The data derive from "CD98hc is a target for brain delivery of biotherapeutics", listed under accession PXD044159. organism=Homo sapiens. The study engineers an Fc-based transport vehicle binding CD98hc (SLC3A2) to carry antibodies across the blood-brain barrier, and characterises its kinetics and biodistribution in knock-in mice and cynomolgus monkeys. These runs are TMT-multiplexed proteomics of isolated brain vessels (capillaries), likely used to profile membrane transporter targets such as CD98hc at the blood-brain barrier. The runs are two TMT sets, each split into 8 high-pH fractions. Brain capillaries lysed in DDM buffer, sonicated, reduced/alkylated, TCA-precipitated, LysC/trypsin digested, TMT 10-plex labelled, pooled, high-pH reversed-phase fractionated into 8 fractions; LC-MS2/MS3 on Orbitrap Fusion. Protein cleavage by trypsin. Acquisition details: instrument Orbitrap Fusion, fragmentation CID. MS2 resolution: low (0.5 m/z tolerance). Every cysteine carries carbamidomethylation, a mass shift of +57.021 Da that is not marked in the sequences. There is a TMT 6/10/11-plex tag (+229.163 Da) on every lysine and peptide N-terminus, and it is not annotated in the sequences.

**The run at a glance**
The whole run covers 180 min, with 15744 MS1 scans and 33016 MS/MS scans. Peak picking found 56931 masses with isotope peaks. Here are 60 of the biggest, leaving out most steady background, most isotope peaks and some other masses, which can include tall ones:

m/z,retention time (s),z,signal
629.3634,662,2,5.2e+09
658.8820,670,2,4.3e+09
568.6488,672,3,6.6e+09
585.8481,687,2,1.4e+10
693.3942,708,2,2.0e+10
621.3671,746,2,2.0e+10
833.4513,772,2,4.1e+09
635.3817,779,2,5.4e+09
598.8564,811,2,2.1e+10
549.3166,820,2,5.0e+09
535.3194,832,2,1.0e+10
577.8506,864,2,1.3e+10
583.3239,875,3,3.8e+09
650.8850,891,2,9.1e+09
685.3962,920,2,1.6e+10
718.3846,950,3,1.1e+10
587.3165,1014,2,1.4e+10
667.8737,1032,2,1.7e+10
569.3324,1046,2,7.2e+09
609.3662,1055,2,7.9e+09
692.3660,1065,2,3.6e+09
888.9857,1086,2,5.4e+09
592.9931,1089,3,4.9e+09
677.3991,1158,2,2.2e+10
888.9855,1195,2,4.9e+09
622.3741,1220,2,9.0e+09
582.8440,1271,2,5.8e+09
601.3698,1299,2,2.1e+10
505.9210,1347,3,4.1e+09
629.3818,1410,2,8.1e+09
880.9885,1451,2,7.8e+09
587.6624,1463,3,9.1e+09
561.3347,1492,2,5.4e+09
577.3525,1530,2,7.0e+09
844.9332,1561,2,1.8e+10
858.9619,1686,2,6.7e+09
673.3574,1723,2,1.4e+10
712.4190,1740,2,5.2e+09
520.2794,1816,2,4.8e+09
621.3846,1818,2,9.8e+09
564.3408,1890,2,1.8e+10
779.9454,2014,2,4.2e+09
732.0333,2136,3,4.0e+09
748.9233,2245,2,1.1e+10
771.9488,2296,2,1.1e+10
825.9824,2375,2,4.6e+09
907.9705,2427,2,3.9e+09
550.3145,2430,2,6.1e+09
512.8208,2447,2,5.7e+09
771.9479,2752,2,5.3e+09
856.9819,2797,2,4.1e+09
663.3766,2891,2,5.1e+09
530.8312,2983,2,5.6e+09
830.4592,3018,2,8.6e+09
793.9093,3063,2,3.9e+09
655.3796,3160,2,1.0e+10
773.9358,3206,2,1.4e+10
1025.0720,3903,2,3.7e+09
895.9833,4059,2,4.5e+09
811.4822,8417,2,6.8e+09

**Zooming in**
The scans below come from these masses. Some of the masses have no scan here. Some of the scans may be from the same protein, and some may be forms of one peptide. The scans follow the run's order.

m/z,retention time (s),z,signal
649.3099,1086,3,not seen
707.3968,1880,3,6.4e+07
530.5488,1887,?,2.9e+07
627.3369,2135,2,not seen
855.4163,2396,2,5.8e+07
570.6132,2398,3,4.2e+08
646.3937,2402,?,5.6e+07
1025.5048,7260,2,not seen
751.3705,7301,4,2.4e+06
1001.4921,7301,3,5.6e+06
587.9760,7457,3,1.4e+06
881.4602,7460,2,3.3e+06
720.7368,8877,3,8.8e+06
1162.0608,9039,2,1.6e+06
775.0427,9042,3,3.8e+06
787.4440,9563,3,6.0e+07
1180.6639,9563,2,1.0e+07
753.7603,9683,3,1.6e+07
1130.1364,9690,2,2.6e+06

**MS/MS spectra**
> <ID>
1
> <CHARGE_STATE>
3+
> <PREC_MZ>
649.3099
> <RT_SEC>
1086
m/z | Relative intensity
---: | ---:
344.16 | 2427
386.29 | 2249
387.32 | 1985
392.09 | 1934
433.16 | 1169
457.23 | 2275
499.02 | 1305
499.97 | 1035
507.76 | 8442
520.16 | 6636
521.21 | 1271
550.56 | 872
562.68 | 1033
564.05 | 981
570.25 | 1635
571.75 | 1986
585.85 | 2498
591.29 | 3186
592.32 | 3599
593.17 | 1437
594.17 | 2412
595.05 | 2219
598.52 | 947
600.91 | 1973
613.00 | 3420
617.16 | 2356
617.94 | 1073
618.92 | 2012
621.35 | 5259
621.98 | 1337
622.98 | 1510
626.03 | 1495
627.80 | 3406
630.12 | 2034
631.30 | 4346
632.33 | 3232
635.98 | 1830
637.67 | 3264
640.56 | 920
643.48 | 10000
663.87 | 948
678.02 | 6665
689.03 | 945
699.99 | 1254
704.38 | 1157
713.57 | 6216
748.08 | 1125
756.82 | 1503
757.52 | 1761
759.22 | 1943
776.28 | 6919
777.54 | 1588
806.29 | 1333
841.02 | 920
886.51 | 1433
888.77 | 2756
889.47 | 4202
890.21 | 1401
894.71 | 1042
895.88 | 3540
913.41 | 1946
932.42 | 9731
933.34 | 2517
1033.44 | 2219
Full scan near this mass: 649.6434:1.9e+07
Ions assigned: prec-H2O+++ 643.48, b6 932.42, y8++ 507.76, y6 776.28, y4 520.16, b10++ 713.57, b6 M+1 933.34, b8++ 585.85, b1 344.16, b2 or y7++ 457.23, b7 1033.44, y7 913.41, y6-NH3 759.22, y3 392.09, b3 570.25, b13++ 886.51, b12++ 806.29, y4 M+1 521.21, y11++ 689.03
ID: NLLSCDTHQQQGCR
Reliability: 0.99
Source protein: Tubulointerstitial nephritis antigen-like (TINAGL1, Q9GZM7)

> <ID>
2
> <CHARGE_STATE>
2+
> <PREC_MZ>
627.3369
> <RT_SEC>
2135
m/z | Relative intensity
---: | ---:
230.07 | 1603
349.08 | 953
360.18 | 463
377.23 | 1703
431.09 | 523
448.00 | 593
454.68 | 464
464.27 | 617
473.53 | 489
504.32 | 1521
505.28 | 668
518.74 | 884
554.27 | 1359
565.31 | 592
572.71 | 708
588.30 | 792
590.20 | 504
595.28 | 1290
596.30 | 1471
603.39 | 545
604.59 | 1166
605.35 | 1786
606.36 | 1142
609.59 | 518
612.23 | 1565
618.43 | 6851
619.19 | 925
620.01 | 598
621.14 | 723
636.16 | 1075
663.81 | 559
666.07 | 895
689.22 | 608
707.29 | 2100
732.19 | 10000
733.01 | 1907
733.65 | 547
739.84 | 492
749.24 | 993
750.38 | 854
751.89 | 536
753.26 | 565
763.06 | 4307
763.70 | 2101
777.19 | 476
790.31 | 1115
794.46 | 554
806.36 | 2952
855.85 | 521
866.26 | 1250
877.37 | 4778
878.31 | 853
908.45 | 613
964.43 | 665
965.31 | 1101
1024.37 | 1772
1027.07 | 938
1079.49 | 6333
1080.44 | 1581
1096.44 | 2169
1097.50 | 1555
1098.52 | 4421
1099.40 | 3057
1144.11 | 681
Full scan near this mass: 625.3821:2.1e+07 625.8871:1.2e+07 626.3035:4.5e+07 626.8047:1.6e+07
Ions assigned: prec-H2O++ 618.43, b9 1079.49, y9 877.37, b6 806.36, b5 707.29, b1 377.23, b9 M+1 1080.44, y8 790.31, b4 636.16, a1 349.08, y9 M+1 878.31, b8 964.43, b2 464.27, b3 565.31, y4-NH3 431.09, y3-NH3 360.18
ID: FSTAAVASDR
Reliability: 0.99
Source protein: Tubulointerstitial nephritis antigen-like (TINAGL1, Q9GZM7)

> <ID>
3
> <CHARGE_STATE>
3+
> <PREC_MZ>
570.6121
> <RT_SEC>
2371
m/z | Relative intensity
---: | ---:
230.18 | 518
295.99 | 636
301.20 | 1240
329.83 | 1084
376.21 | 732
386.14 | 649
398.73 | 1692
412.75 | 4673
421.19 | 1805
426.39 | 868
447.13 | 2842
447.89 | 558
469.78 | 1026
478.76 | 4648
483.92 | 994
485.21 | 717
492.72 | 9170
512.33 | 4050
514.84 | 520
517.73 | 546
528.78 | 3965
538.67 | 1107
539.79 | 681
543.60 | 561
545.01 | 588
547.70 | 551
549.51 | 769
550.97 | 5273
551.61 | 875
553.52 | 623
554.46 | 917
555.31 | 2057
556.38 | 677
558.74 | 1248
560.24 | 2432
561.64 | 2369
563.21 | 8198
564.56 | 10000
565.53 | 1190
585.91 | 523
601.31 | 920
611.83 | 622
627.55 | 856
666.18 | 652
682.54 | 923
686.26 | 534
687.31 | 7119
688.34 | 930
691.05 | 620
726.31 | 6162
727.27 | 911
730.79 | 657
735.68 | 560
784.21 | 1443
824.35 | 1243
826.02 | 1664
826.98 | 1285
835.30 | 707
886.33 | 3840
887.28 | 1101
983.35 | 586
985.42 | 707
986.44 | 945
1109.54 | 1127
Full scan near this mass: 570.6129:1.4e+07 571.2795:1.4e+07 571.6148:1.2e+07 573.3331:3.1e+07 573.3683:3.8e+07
Ions assigned: prec-H2O+++ 564.56, b7++ 492.72, y5 563.21, b5 687.31, y6 726.31, b6++ 412.75, y8++ 512.33, y7 886.33, b6 824.35, y3-H2O 301.20, y7 M+1 887.28, b7-H2O++ 483.92, b5 M+1 688.34, y6 M+1 727.27, b3 485.21, b11-H2O++ 730.79, b2 386.14
ID: GVVSDHCYPFSGR
Reliability: 0.98
Source protein: Tubulointerstitial nephritis antigen-like (TINAGL1, Q9GZM7)

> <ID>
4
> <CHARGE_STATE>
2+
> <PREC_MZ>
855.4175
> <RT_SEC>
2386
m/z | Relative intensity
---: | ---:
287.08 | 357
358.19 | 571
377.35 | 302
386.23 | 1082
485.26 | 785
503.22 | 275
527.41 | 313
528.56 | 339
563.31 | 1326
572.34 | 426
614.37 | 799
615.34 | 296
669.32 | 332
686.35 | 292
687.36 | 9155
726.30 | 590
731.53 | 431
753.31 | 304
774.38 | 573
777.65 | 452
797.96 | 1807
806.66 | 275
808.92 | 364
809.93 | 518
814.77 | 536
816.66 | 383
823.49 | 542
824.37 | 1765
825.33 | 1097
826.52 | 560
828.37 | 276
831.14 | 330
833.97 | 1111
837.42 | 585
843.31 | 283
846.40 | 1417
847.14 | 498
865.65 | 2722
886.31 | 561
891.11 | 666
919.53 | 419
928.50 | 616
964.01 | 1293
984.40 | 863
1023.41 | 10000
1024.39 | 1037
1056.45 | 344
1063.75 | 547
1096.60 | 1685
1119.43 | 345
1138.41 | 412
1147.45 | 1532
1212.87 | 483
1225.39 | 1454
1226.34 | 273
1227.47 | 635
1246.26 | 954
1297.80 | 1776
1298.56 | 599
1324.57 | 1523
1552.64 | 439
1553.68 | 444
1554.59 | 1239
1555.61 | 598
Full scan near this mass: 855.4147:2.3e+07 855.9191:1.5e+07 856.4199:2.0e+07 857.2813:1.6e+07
The same neutral mass as scan 3, at another charge and at about the same time. Recurring here: that scan's b2, b3, b5, b6, y5, y6 and y7.
Ions assigned: y8 1023.41, b5 687.36, b6 824.37, b8 1147.45, y11 1324.57, y10 1225.39, prec-H2O++ 846.40, y5 563.31, b6 M+1 825.33, b2 386.23, y8 M+1 1024.39, b7 984.40, b3 485.26, y6 726.30, a2 358.19, y7 886.31, b4 572.34, y9 1138.41, b1 287.08, b5-H2O 669.32, y10 M+1 1226.34
ID: GVVSDHCYPFSGR
Reliability: 0.99
Source protein: Tubulointerstitial nephritis antigen-like (TINAGL1, Q9GZM7)

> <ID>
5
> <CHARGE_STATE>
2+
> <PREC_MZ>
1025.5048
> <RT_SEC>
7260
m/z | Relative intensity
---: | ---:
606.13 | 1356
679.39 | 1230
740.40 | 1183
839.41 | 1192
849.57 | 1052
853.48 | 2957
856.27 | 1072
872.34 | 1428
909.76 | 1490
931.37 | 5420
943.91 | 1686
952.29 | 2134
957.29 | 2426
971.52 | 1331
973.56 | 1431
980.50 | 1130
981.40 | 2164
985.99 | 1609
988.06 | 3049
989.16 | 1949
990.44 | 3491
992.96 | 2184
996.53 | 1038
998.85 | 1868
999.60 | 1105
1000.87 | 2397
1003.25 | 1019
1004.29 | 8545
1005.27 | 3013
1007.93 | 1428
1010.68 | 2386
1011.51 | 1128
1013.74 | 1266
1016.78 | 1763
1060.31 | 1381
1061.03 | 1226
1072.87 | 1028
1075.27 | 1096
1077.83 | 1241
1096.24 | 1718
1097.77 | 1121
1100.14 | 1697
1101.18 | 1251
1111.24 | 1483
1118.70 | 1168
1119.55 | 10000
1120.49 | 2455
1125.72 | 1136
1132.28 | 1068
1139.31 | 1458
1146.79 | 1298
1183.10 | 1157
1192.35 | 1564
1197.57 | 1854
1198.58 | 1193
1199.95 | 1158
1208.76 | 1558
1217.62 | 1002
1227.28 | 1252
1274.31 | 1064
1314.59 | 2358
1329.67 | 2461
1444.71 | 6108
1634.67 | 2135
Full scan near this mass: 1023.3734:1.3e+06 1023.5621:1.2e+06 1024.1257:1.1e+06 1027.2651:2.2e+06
Ions assigned: b7 1119.55, b10 1444.71, y9 931.37, b6 990.44, b15++ 988.06, b5 853.48, b9 1329.67, b7 M+1 1120.49, y15 1634.67, y11 1197.57, b6-NH3 973.56, y10 1060.31, y6 606.13, b4 740.40
ID: WPNLIHEPLDQGNCAG
Reliability: 0.99
Source protein: Tubulointerstitial nephritis antigen-like (TINAGL1, Q9GZM7)

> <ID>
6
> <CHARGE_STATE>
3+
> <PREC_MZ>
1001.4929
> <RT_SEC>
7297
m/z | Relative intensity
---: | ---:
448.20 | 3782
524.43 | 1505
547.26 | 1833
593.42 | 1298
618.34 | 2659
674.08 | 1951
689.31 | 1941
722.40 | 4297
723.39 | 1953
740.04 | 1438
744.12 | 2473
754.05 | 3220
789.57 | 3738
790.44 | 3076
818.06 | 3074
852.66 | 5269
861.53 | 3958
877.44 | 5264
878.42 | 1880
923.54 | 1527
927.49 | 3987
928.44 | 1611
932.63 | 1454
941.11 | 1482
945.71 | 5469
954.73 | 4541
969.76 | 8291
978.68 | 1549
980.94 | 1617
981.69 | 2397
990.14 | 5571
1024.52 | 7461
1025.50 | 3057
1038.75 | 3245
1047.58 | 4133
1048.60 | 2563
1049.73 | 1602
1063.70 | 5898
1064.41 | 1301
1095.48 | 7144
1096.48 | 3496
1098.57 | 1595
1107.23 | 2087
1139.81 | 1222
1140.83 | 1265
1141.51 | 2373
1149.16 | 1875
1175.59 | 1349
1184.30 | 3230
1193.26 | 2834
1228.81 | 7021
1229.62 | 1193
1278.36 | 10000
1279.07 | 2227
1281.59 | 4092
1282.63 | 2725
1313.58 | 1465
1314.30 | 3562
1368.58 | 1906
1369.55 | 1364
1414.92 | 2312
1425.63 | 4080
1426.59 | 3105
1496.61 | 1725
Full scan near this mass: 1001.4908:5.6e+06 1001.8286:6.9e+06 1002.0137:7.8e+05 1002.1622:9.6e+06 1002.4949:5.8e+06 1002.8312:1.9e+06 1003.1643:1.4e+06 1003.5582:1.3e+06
Ions assigned: b22++ 1278.36, y10 1024.52, y11 1095.48, b21++ 1228.81, b17++ 1063.70, b16++ 990.14, y9 877.44, b15++ 954.73, b4 722.40, b7 1047.58, y12 1281.59, y14 1425.63, b14++ 861.53, y4 448.20, b12++ 789.57, y11 M+1 1096.48, b11++ 754.05, y14 M+1 1426.59, b13++ 818.06, y10 M+1 1025.50, b20++ 1193.26, y12 M+1 1282.63, y6 618.34, b7 M+1 1048.60, y22++ 1141.51, b25++ 1414.92, b18++ 1107.23, b4 M+1 723.39, b10++ 674.08, y7 689.31, y13 1368.58, y9 M+1 878.42, y5 547.26, y15 1496.61, b16-H2O++ 980.94, y19++ 978.68, b7++ 524.43, b23++ 1313.58, b6 932.63, y15-H2O++ 740.04, y13 M+1 1369.55, b8 1175.59, b3 593.42
ID: LIHEPLDQGNCAGSWAFSTAAVASDR
Reliability: 0.99
Source protein: Tubulointerstitial nephritis antigen-like (TINAGL1, Q9GZM7)

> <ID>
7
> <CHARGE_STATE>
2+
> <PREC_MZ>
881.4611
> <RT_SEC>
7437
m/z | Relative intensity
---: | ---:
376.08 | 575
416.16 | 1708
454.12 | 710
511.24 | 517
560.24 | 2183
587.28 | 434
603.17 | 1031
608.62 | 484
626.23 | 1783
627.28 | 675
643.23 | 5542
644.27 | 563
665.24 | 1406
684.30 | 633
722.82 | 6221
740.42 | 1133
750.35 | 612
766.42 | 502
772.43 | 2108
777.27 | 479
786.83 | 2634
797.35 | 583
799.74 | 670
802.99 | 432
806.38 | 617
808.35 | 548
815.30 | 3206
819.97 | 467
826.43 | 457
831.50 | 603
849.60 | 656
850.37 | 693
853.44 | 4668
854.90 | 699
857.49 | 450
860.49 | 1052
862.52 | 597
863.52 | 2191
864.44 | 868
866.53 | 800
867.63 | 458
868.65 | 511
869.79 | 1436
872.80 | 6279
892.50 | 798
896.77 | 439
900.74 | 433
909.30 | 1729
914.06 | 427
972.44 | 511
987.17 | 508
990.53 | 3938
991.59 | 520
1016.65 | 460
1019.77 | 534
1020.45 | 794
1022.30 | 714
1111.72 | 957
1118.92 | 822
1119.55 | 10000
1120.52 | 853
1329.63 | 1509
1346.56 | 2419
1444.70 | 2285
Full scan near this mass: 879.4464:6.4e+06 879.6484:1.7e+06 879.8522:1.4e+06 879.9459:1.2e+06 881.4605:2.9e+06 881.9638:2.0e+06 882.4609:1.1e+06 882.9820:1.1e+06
Compared with scan 5, the neutral mass is about 288.09 Da lighter. The peaks in common include scan 5's b4, b5, b6, b7, b9 and b10. Shifted by that mass: that scan's y9 to 643.23 (y6 here), y10 to 772.43 (y7 here), y11 to 909.30 (y8 here), y15 to 1346.56 (y12 here).
Ions assigned: b7 1119.55, prec-H2O++ 872.80, b10++ 722.82, y6 643.23, b5 853.44, b6 990.53, b12++ 815.30, b11++ 786.83, y12 1346.56, b10 1444.70, b7++ 560.24, y7 772.43, y6-NH3 626.23, y8 909.30, b1 416.16, b9 1329.63, b4 740.42, b7 M+1 1120.52, b3 627.28, y6 M+1 644.27, b6 M+1 991.59, b6-H2O 972.44
ID: WPNLIHEPLDQGN
Reliability: 0.99
Source protein: Tubulointerstitial nephritis antigen-like (TINAGL1, Q9GZM7)

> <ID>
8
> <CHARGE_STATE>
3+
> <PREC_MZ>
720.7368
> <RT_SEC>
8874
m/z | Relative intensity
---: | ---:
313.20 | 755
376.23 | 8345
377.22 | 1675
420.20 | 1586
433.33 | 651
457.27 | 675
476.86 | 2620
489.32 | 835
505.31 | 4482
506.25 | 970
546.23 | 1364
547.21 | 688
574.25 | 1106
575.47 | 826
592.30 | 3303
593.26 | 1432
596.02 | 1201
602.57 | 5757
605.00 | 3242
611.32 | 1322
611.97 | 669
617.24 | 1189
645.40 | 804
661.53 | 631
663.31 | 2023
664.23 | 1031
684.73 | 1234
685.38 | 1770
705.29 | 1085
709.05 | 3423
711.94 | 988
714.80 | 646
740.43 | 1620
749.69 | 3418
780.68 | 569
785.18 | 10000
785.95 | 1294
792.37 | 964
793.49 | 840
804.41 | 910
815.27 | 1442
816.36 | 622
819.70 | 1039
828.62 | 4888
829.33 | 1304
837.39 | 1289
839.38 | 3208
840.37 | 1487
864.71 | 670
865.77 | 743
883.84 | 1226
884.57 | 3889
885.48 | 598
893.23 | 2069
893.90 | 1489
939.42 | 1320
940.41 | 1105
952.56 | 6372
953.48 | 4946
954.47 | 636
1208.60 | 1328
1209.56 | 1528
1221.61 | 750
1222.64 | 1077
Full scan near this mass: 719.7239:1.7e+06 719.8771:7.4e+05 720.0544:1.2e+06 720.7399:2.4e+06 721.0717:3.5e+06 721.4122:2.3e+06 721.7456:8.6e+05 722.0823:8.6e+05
Ions assigned: b13++ 785.18, y1 376.23, b7 952.56, b10-H2O++ 602.57, b7 M+1 953.48, b14++ 828.62, y2 505.31, b12++ 749.69, y3 592.30, y9++ 605.00, b6 839.38, b7++ 476.86, b15++ 893.23, y4 663.31, b11++ 685.38, y1 M+1 377.22, b5 or b12-H2O++ 740.43, b6 M+1 840.37, y3 M+1 593.26, y9 1208.60, b4 or b10++ 611.32, y6 939.42, y4 M+1 664.23, y2 M+1 506.25, y5 792.37, y13++ 804.41, y4-H2O 645.40, b10 1221.61, b2 457.27, prec-H2O+++ 714.80, y10++ 661.53
ID: LNPGEVLPTAFEASEK
Reliability: 0.99
Source protein: Tubulointerstitial nephritis antigen-like (TINAGL1, Q9GZM7)

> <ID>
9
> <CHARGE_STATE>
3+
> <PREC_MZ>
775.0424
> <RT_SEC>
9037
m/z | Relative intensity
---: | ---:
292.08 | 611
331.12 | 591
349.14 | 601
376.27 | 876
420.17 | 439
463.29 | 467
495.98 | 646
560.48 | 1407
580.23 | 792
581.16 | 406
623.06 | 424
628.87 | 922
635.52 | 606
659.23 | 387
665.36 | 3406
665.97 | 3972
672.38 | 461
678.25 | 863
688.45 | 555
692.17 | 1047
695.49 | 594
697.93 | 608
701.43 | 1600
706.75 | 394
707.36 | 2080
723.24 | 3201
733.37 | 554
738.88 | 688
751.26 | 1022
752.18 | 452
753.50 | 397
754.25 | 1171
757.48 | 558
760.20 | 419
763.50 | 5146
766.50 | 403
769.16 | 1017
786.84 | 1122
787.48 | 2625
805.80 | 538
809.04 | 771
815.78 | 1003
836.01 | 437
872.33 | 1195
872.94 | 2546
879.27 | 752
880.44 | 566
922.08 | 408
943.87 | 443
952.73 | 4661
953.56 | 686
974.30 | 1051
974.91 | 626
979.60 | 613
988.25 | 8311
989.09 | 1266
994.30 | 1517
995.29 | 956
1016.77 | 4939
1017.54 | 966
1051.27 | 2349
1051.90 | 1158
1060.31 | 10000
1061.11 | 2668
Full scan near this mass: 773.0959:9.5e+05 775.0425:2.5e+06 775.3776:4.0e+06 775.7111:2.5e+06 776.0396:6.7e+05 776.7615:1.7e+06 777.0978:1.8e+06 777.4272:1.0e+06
Compared with scan 7, the neutral mass is about 561.20 Da heavier. Recurring here: scan 7's b7++, b10++, b11++ and b12++.
Ions assigned: b17++ 1060.31, b15++ 988.25, b16++ 1016.77, b14++ 952.73, b9++ 665.36, b10++ 723.24, b13++ 872.94, b17-H2O++ 1051.27, y9 994.30, b7++ 560.48, b11++ 786.84, y7 751.26, prec-H2O+++ 769.16, b12++ 815.78, y9 M+1 995.29, y5 580.23, y8 879.27, y2 292.08, y3 349.14, y3-H2O 331.12, y7-H2O 733.37, y7 M+1 752.18, y4 420.17, y5 M+1 581.16
ID: WPNLIHEPLDQGNCAGSW
Reliability: 0.99
Source protein: Tubulointerstitial nephritis antigen-like (TINAGL1, Q9GZM7)

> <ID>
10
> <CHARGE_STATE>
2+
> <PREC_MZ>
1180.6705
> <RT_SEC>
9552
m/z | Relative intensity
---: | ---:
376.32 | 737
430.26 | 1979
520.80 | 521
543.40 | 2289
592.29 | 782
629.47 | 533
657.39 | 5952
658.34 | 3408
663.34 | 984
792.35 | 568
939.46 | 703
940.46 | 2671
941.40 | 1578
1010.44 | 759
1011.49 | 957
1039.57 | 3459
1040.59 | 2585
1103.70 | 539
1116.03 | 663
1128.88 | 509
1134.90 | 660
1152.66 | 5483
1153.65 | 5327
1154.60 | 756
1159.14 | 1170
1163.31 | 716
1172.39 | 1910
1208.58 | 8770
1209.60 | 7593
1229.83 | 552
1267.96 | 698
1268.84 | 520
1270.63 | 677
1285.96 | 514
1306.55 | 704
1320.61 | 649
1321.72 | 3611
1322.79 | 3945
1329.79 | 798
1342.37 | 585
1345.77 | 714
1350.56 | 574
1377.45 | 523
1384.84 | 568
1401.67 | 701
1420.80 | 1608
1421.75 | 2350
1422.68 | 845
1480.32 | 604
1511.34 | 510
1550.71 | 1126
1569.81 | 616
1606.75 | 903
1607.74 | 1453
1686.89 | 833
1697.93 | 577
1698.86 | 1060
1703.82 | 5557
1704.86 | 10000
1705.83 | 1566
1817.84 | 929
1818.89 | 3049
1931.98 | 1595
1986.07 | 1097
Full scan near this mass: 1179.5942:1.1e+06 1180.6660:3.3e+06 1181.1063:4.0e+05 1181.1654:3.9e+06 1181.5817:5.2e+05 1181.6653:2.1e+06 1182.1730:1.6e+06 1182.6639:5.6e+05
Against scan 8, this peptide measures about 200.14 Da heavier. Shared peaks include that scan's y1, y3, y4, y5, y6 and y9. Shifted by that mass: that scan's b2 to 657.39 (b4 here), b6 to 1039.57 (b8 here), b7 to 1152.66 (b9 here), b10 to 1421.75 (b12 here).
Ions assigned: y9 1208.58, y9 M+1 1209.60, b4 657.39, y14 1703.82, b9 1152.66, a11 1322.79, y10 1321.72, b8 1039.57, b7 940.46, b8 M+1 1040.59, b12 1421.75, b3 543.40, b2 430.26, prec-NH3++ 1172.39, y11 1420.80, b7 M+1 941.40, b13-H2O 1550.71, y4 663.34, a8 1011.49, y15 1817.84, y13 1606.75, b12 M+1 1422.68, y14-NH3 1686.89, y3 592.29, y7 1010.44, y1 376.32, y6 939.46, b14 1697.93, y5 792.35, a4 629.47
ID: TVLNPGEVLPTAFEASEK
Reliability: 0.90
Source protein: Tubulointerstitial nephritis antigen-like (TINAGL1, Q9GZM7)

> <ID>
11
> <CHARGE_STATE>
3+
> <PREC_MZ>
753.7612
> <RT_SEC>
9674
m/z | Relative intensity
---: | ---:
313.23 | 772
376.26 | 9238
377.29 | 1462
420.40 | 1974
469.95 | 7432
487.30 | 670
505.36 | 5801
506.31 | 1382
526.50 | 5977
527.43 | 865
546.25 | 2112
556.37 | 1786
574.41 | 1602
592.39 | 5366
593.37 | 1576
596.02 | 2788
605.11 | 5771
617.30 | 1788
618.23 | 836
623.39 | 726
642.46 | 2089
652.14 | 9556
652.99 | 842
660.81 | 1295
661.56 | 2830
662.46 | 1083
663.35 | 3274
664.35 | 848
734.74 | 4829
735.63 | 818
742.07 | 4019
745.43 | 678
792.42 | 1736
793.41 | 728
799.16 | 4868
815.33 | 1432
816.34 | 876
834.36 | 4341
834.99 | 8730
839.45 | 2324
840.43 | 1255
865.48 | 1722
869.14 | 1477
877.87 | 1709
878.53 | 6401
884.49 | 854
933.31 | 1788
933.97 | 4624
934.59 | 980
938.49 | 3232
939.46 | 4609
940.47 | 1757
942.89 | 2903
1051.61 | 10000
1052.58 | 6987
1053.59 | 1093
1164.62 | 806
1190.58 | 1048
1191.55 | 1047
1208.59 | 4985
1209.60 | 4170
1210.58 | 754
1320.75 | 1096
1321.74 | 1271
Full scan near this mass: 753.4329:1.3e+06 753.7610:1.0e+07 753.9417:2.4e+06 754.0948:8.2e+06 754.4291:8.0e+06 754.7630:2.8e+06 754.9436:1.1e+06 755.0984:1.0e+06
Against scan 8, this peptide measures about 99.07 Da heavier. Shared peaks include scan 8's y2, y3, y4, y5, y6, y9, y9++ and y10++. Moved by the same mass, divided by the ion's charge: that scan's b6 to 938.49 (b7 here), b7 to 1051.61 (b8 here), b7++ to 526.50 (b8++ here), b10 to 1320.75 (b11 here), b11++ to 734.74 (b12++ here).
Ions assigned: b8 1051.61, y1 376.26, b8 M+1 1052.58, b8++ 526.50, y2 505.36, y9++ 605.11, y3 592.39, y9 1208.59, b13++ 799.16, b12++ 734.74, y6 939.46, b14++ 834.36, y9 M+1 1209.60, y4 663.35, b7 938.49, b16++ 942.89, y10++ 661.56, y9-H2O++ 596.02, b6 839.45, b6++ 420.40, b3 or y8++ 556.37, y6 M+1 940.47, y5 792.42, b15++ 877.87, y3 M+1 593.37, b15-H2O++ 869.14, y1 M+1 377.29, y2 M+1 506.31, b11++ 660.81, y10 1321.74, b6 M+1 840.43, b11 1320.75, y9-H2O 1190.58, y4 M+1 664.35, y5 M+1 793.41, y2-H2O 487.30
ID: VLNPGEVLPTAFEASEK
Reliability: 0.99
Source protein: Tubulointerstitial nephritis antigen-like (TINAGL1, Q9GZM7)

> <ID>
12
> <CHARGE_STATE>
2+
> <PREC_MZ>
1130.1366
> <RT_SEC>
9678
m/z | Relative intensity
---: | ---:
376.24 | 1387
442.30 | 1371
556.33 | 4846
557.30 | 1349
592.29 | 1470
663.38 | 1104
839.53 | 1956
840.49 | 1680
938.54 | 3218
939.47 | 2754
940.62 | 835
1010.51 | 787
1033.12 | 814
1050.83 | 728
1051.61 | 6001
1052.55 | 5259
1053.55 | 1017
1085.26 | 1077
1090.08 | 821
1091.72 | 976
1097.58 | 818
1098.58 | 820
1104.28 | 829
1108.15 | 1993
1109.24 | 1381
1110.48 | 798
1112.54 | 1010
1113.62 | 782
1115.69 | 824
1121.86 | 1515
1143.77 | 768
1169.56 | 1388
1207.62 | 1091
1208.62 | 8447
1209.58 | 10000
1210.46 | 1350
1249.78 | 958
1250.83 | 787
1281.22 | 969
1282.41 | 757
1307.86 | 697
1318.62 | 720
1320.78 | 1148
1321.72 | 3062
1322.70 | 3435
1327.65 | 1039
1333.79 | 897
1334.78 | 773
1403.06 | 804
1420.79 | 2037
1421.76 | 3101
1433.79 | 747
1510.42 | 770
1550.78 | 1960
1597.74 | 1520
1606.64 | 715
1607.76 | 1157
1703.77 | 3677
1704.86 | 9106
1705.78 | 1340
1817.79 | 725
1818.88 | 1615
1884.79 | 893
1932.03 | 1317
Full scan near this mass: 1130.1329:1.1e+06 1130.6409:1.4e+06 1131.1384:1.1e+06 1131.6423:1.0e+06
Same neutral mass as scan 11, at another charge and at about the same time. Recurring here: scan 11's b8, b11, y1, y3, y4, y6, y9 and y10.
Ions assigned: y9 1208.62, b8 1051.61, b3 556.33, y14 1703.77, b7 938.54, y10 1321.72, y6 939.47, y11 1420.79, b6 839.53, y3 592.29, y1 376.24, b2 442.30, b3 M+1 557.30, b11 1320.78, y4 663.38, b10 1249.78, y6 M+1 940.62, y7 1010.51, b10 M+1 1250.83, y15 1817.79
ID: VLNPGEVLPTAFEASEK
Reliability: 0.99
Source protein: Tubulointerstitial nephritis antigen-like (TINAGL1, Q9GZM7)

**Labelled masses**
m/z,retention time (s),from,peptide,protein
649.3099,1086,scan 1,NLLSCDTHQQQGCR,TINAGL1
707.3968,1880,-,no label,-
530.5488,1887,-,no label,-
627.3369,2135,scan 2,FSTAAVASDR,TINAGL1
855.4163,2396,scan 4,GVVSDHCYPFSGR,TINAGL1
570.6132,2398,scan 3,GVVSDHCYPFSGR,TINAGL1
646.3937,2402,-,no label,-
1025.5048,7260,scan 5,WPNLIHEPLDQGNCAG,TINAGL1
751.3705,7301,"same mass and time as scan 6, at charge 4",LIHEPLDQGNCAGSWAFSTAAVASDR,TINAGL1
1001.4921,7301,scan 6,LIHEPLDQGNCAGSWAFSTAAVASDR,TINAGL1
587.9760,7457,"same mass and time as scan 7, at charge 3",WPNLIHEPLDQGN,TINAGL1
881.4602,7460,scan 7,WPNLIHEPLDQGN,TINAGL1
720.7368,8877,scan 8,LNPGEVLPTAFEASEK,TINAGL1
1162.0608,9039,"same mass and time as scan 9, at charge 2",WPNLIHEPLDQGNCAGSW,TINAGL1
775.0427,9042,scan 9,WPNLIHEPLDQGNCAGSW,TINAGL1
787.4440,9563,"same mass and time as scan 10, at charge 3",TVLNPGEVLPTAFEASEK,TINAGL1
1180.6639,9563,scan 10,TVLNPGEVLPTAFEASEK,TINAGL1
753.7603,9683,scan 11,VLNPGEVLPTAFEASEK,TINAGL1
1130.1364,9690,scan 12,VLNPGEVLPTAFEASEK,TINAGL1

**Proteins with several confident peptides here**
- Scans 1, 2, 3, 4, 5, 6, 7, 8, 9, 10, 11 and 12: 10 peptides of Tubulointerstitial nephritis antigen-like (TINAGL1, Q9GZM7). These scans cover residues 195-241, 258-271 and 286-298 of its 467 residues.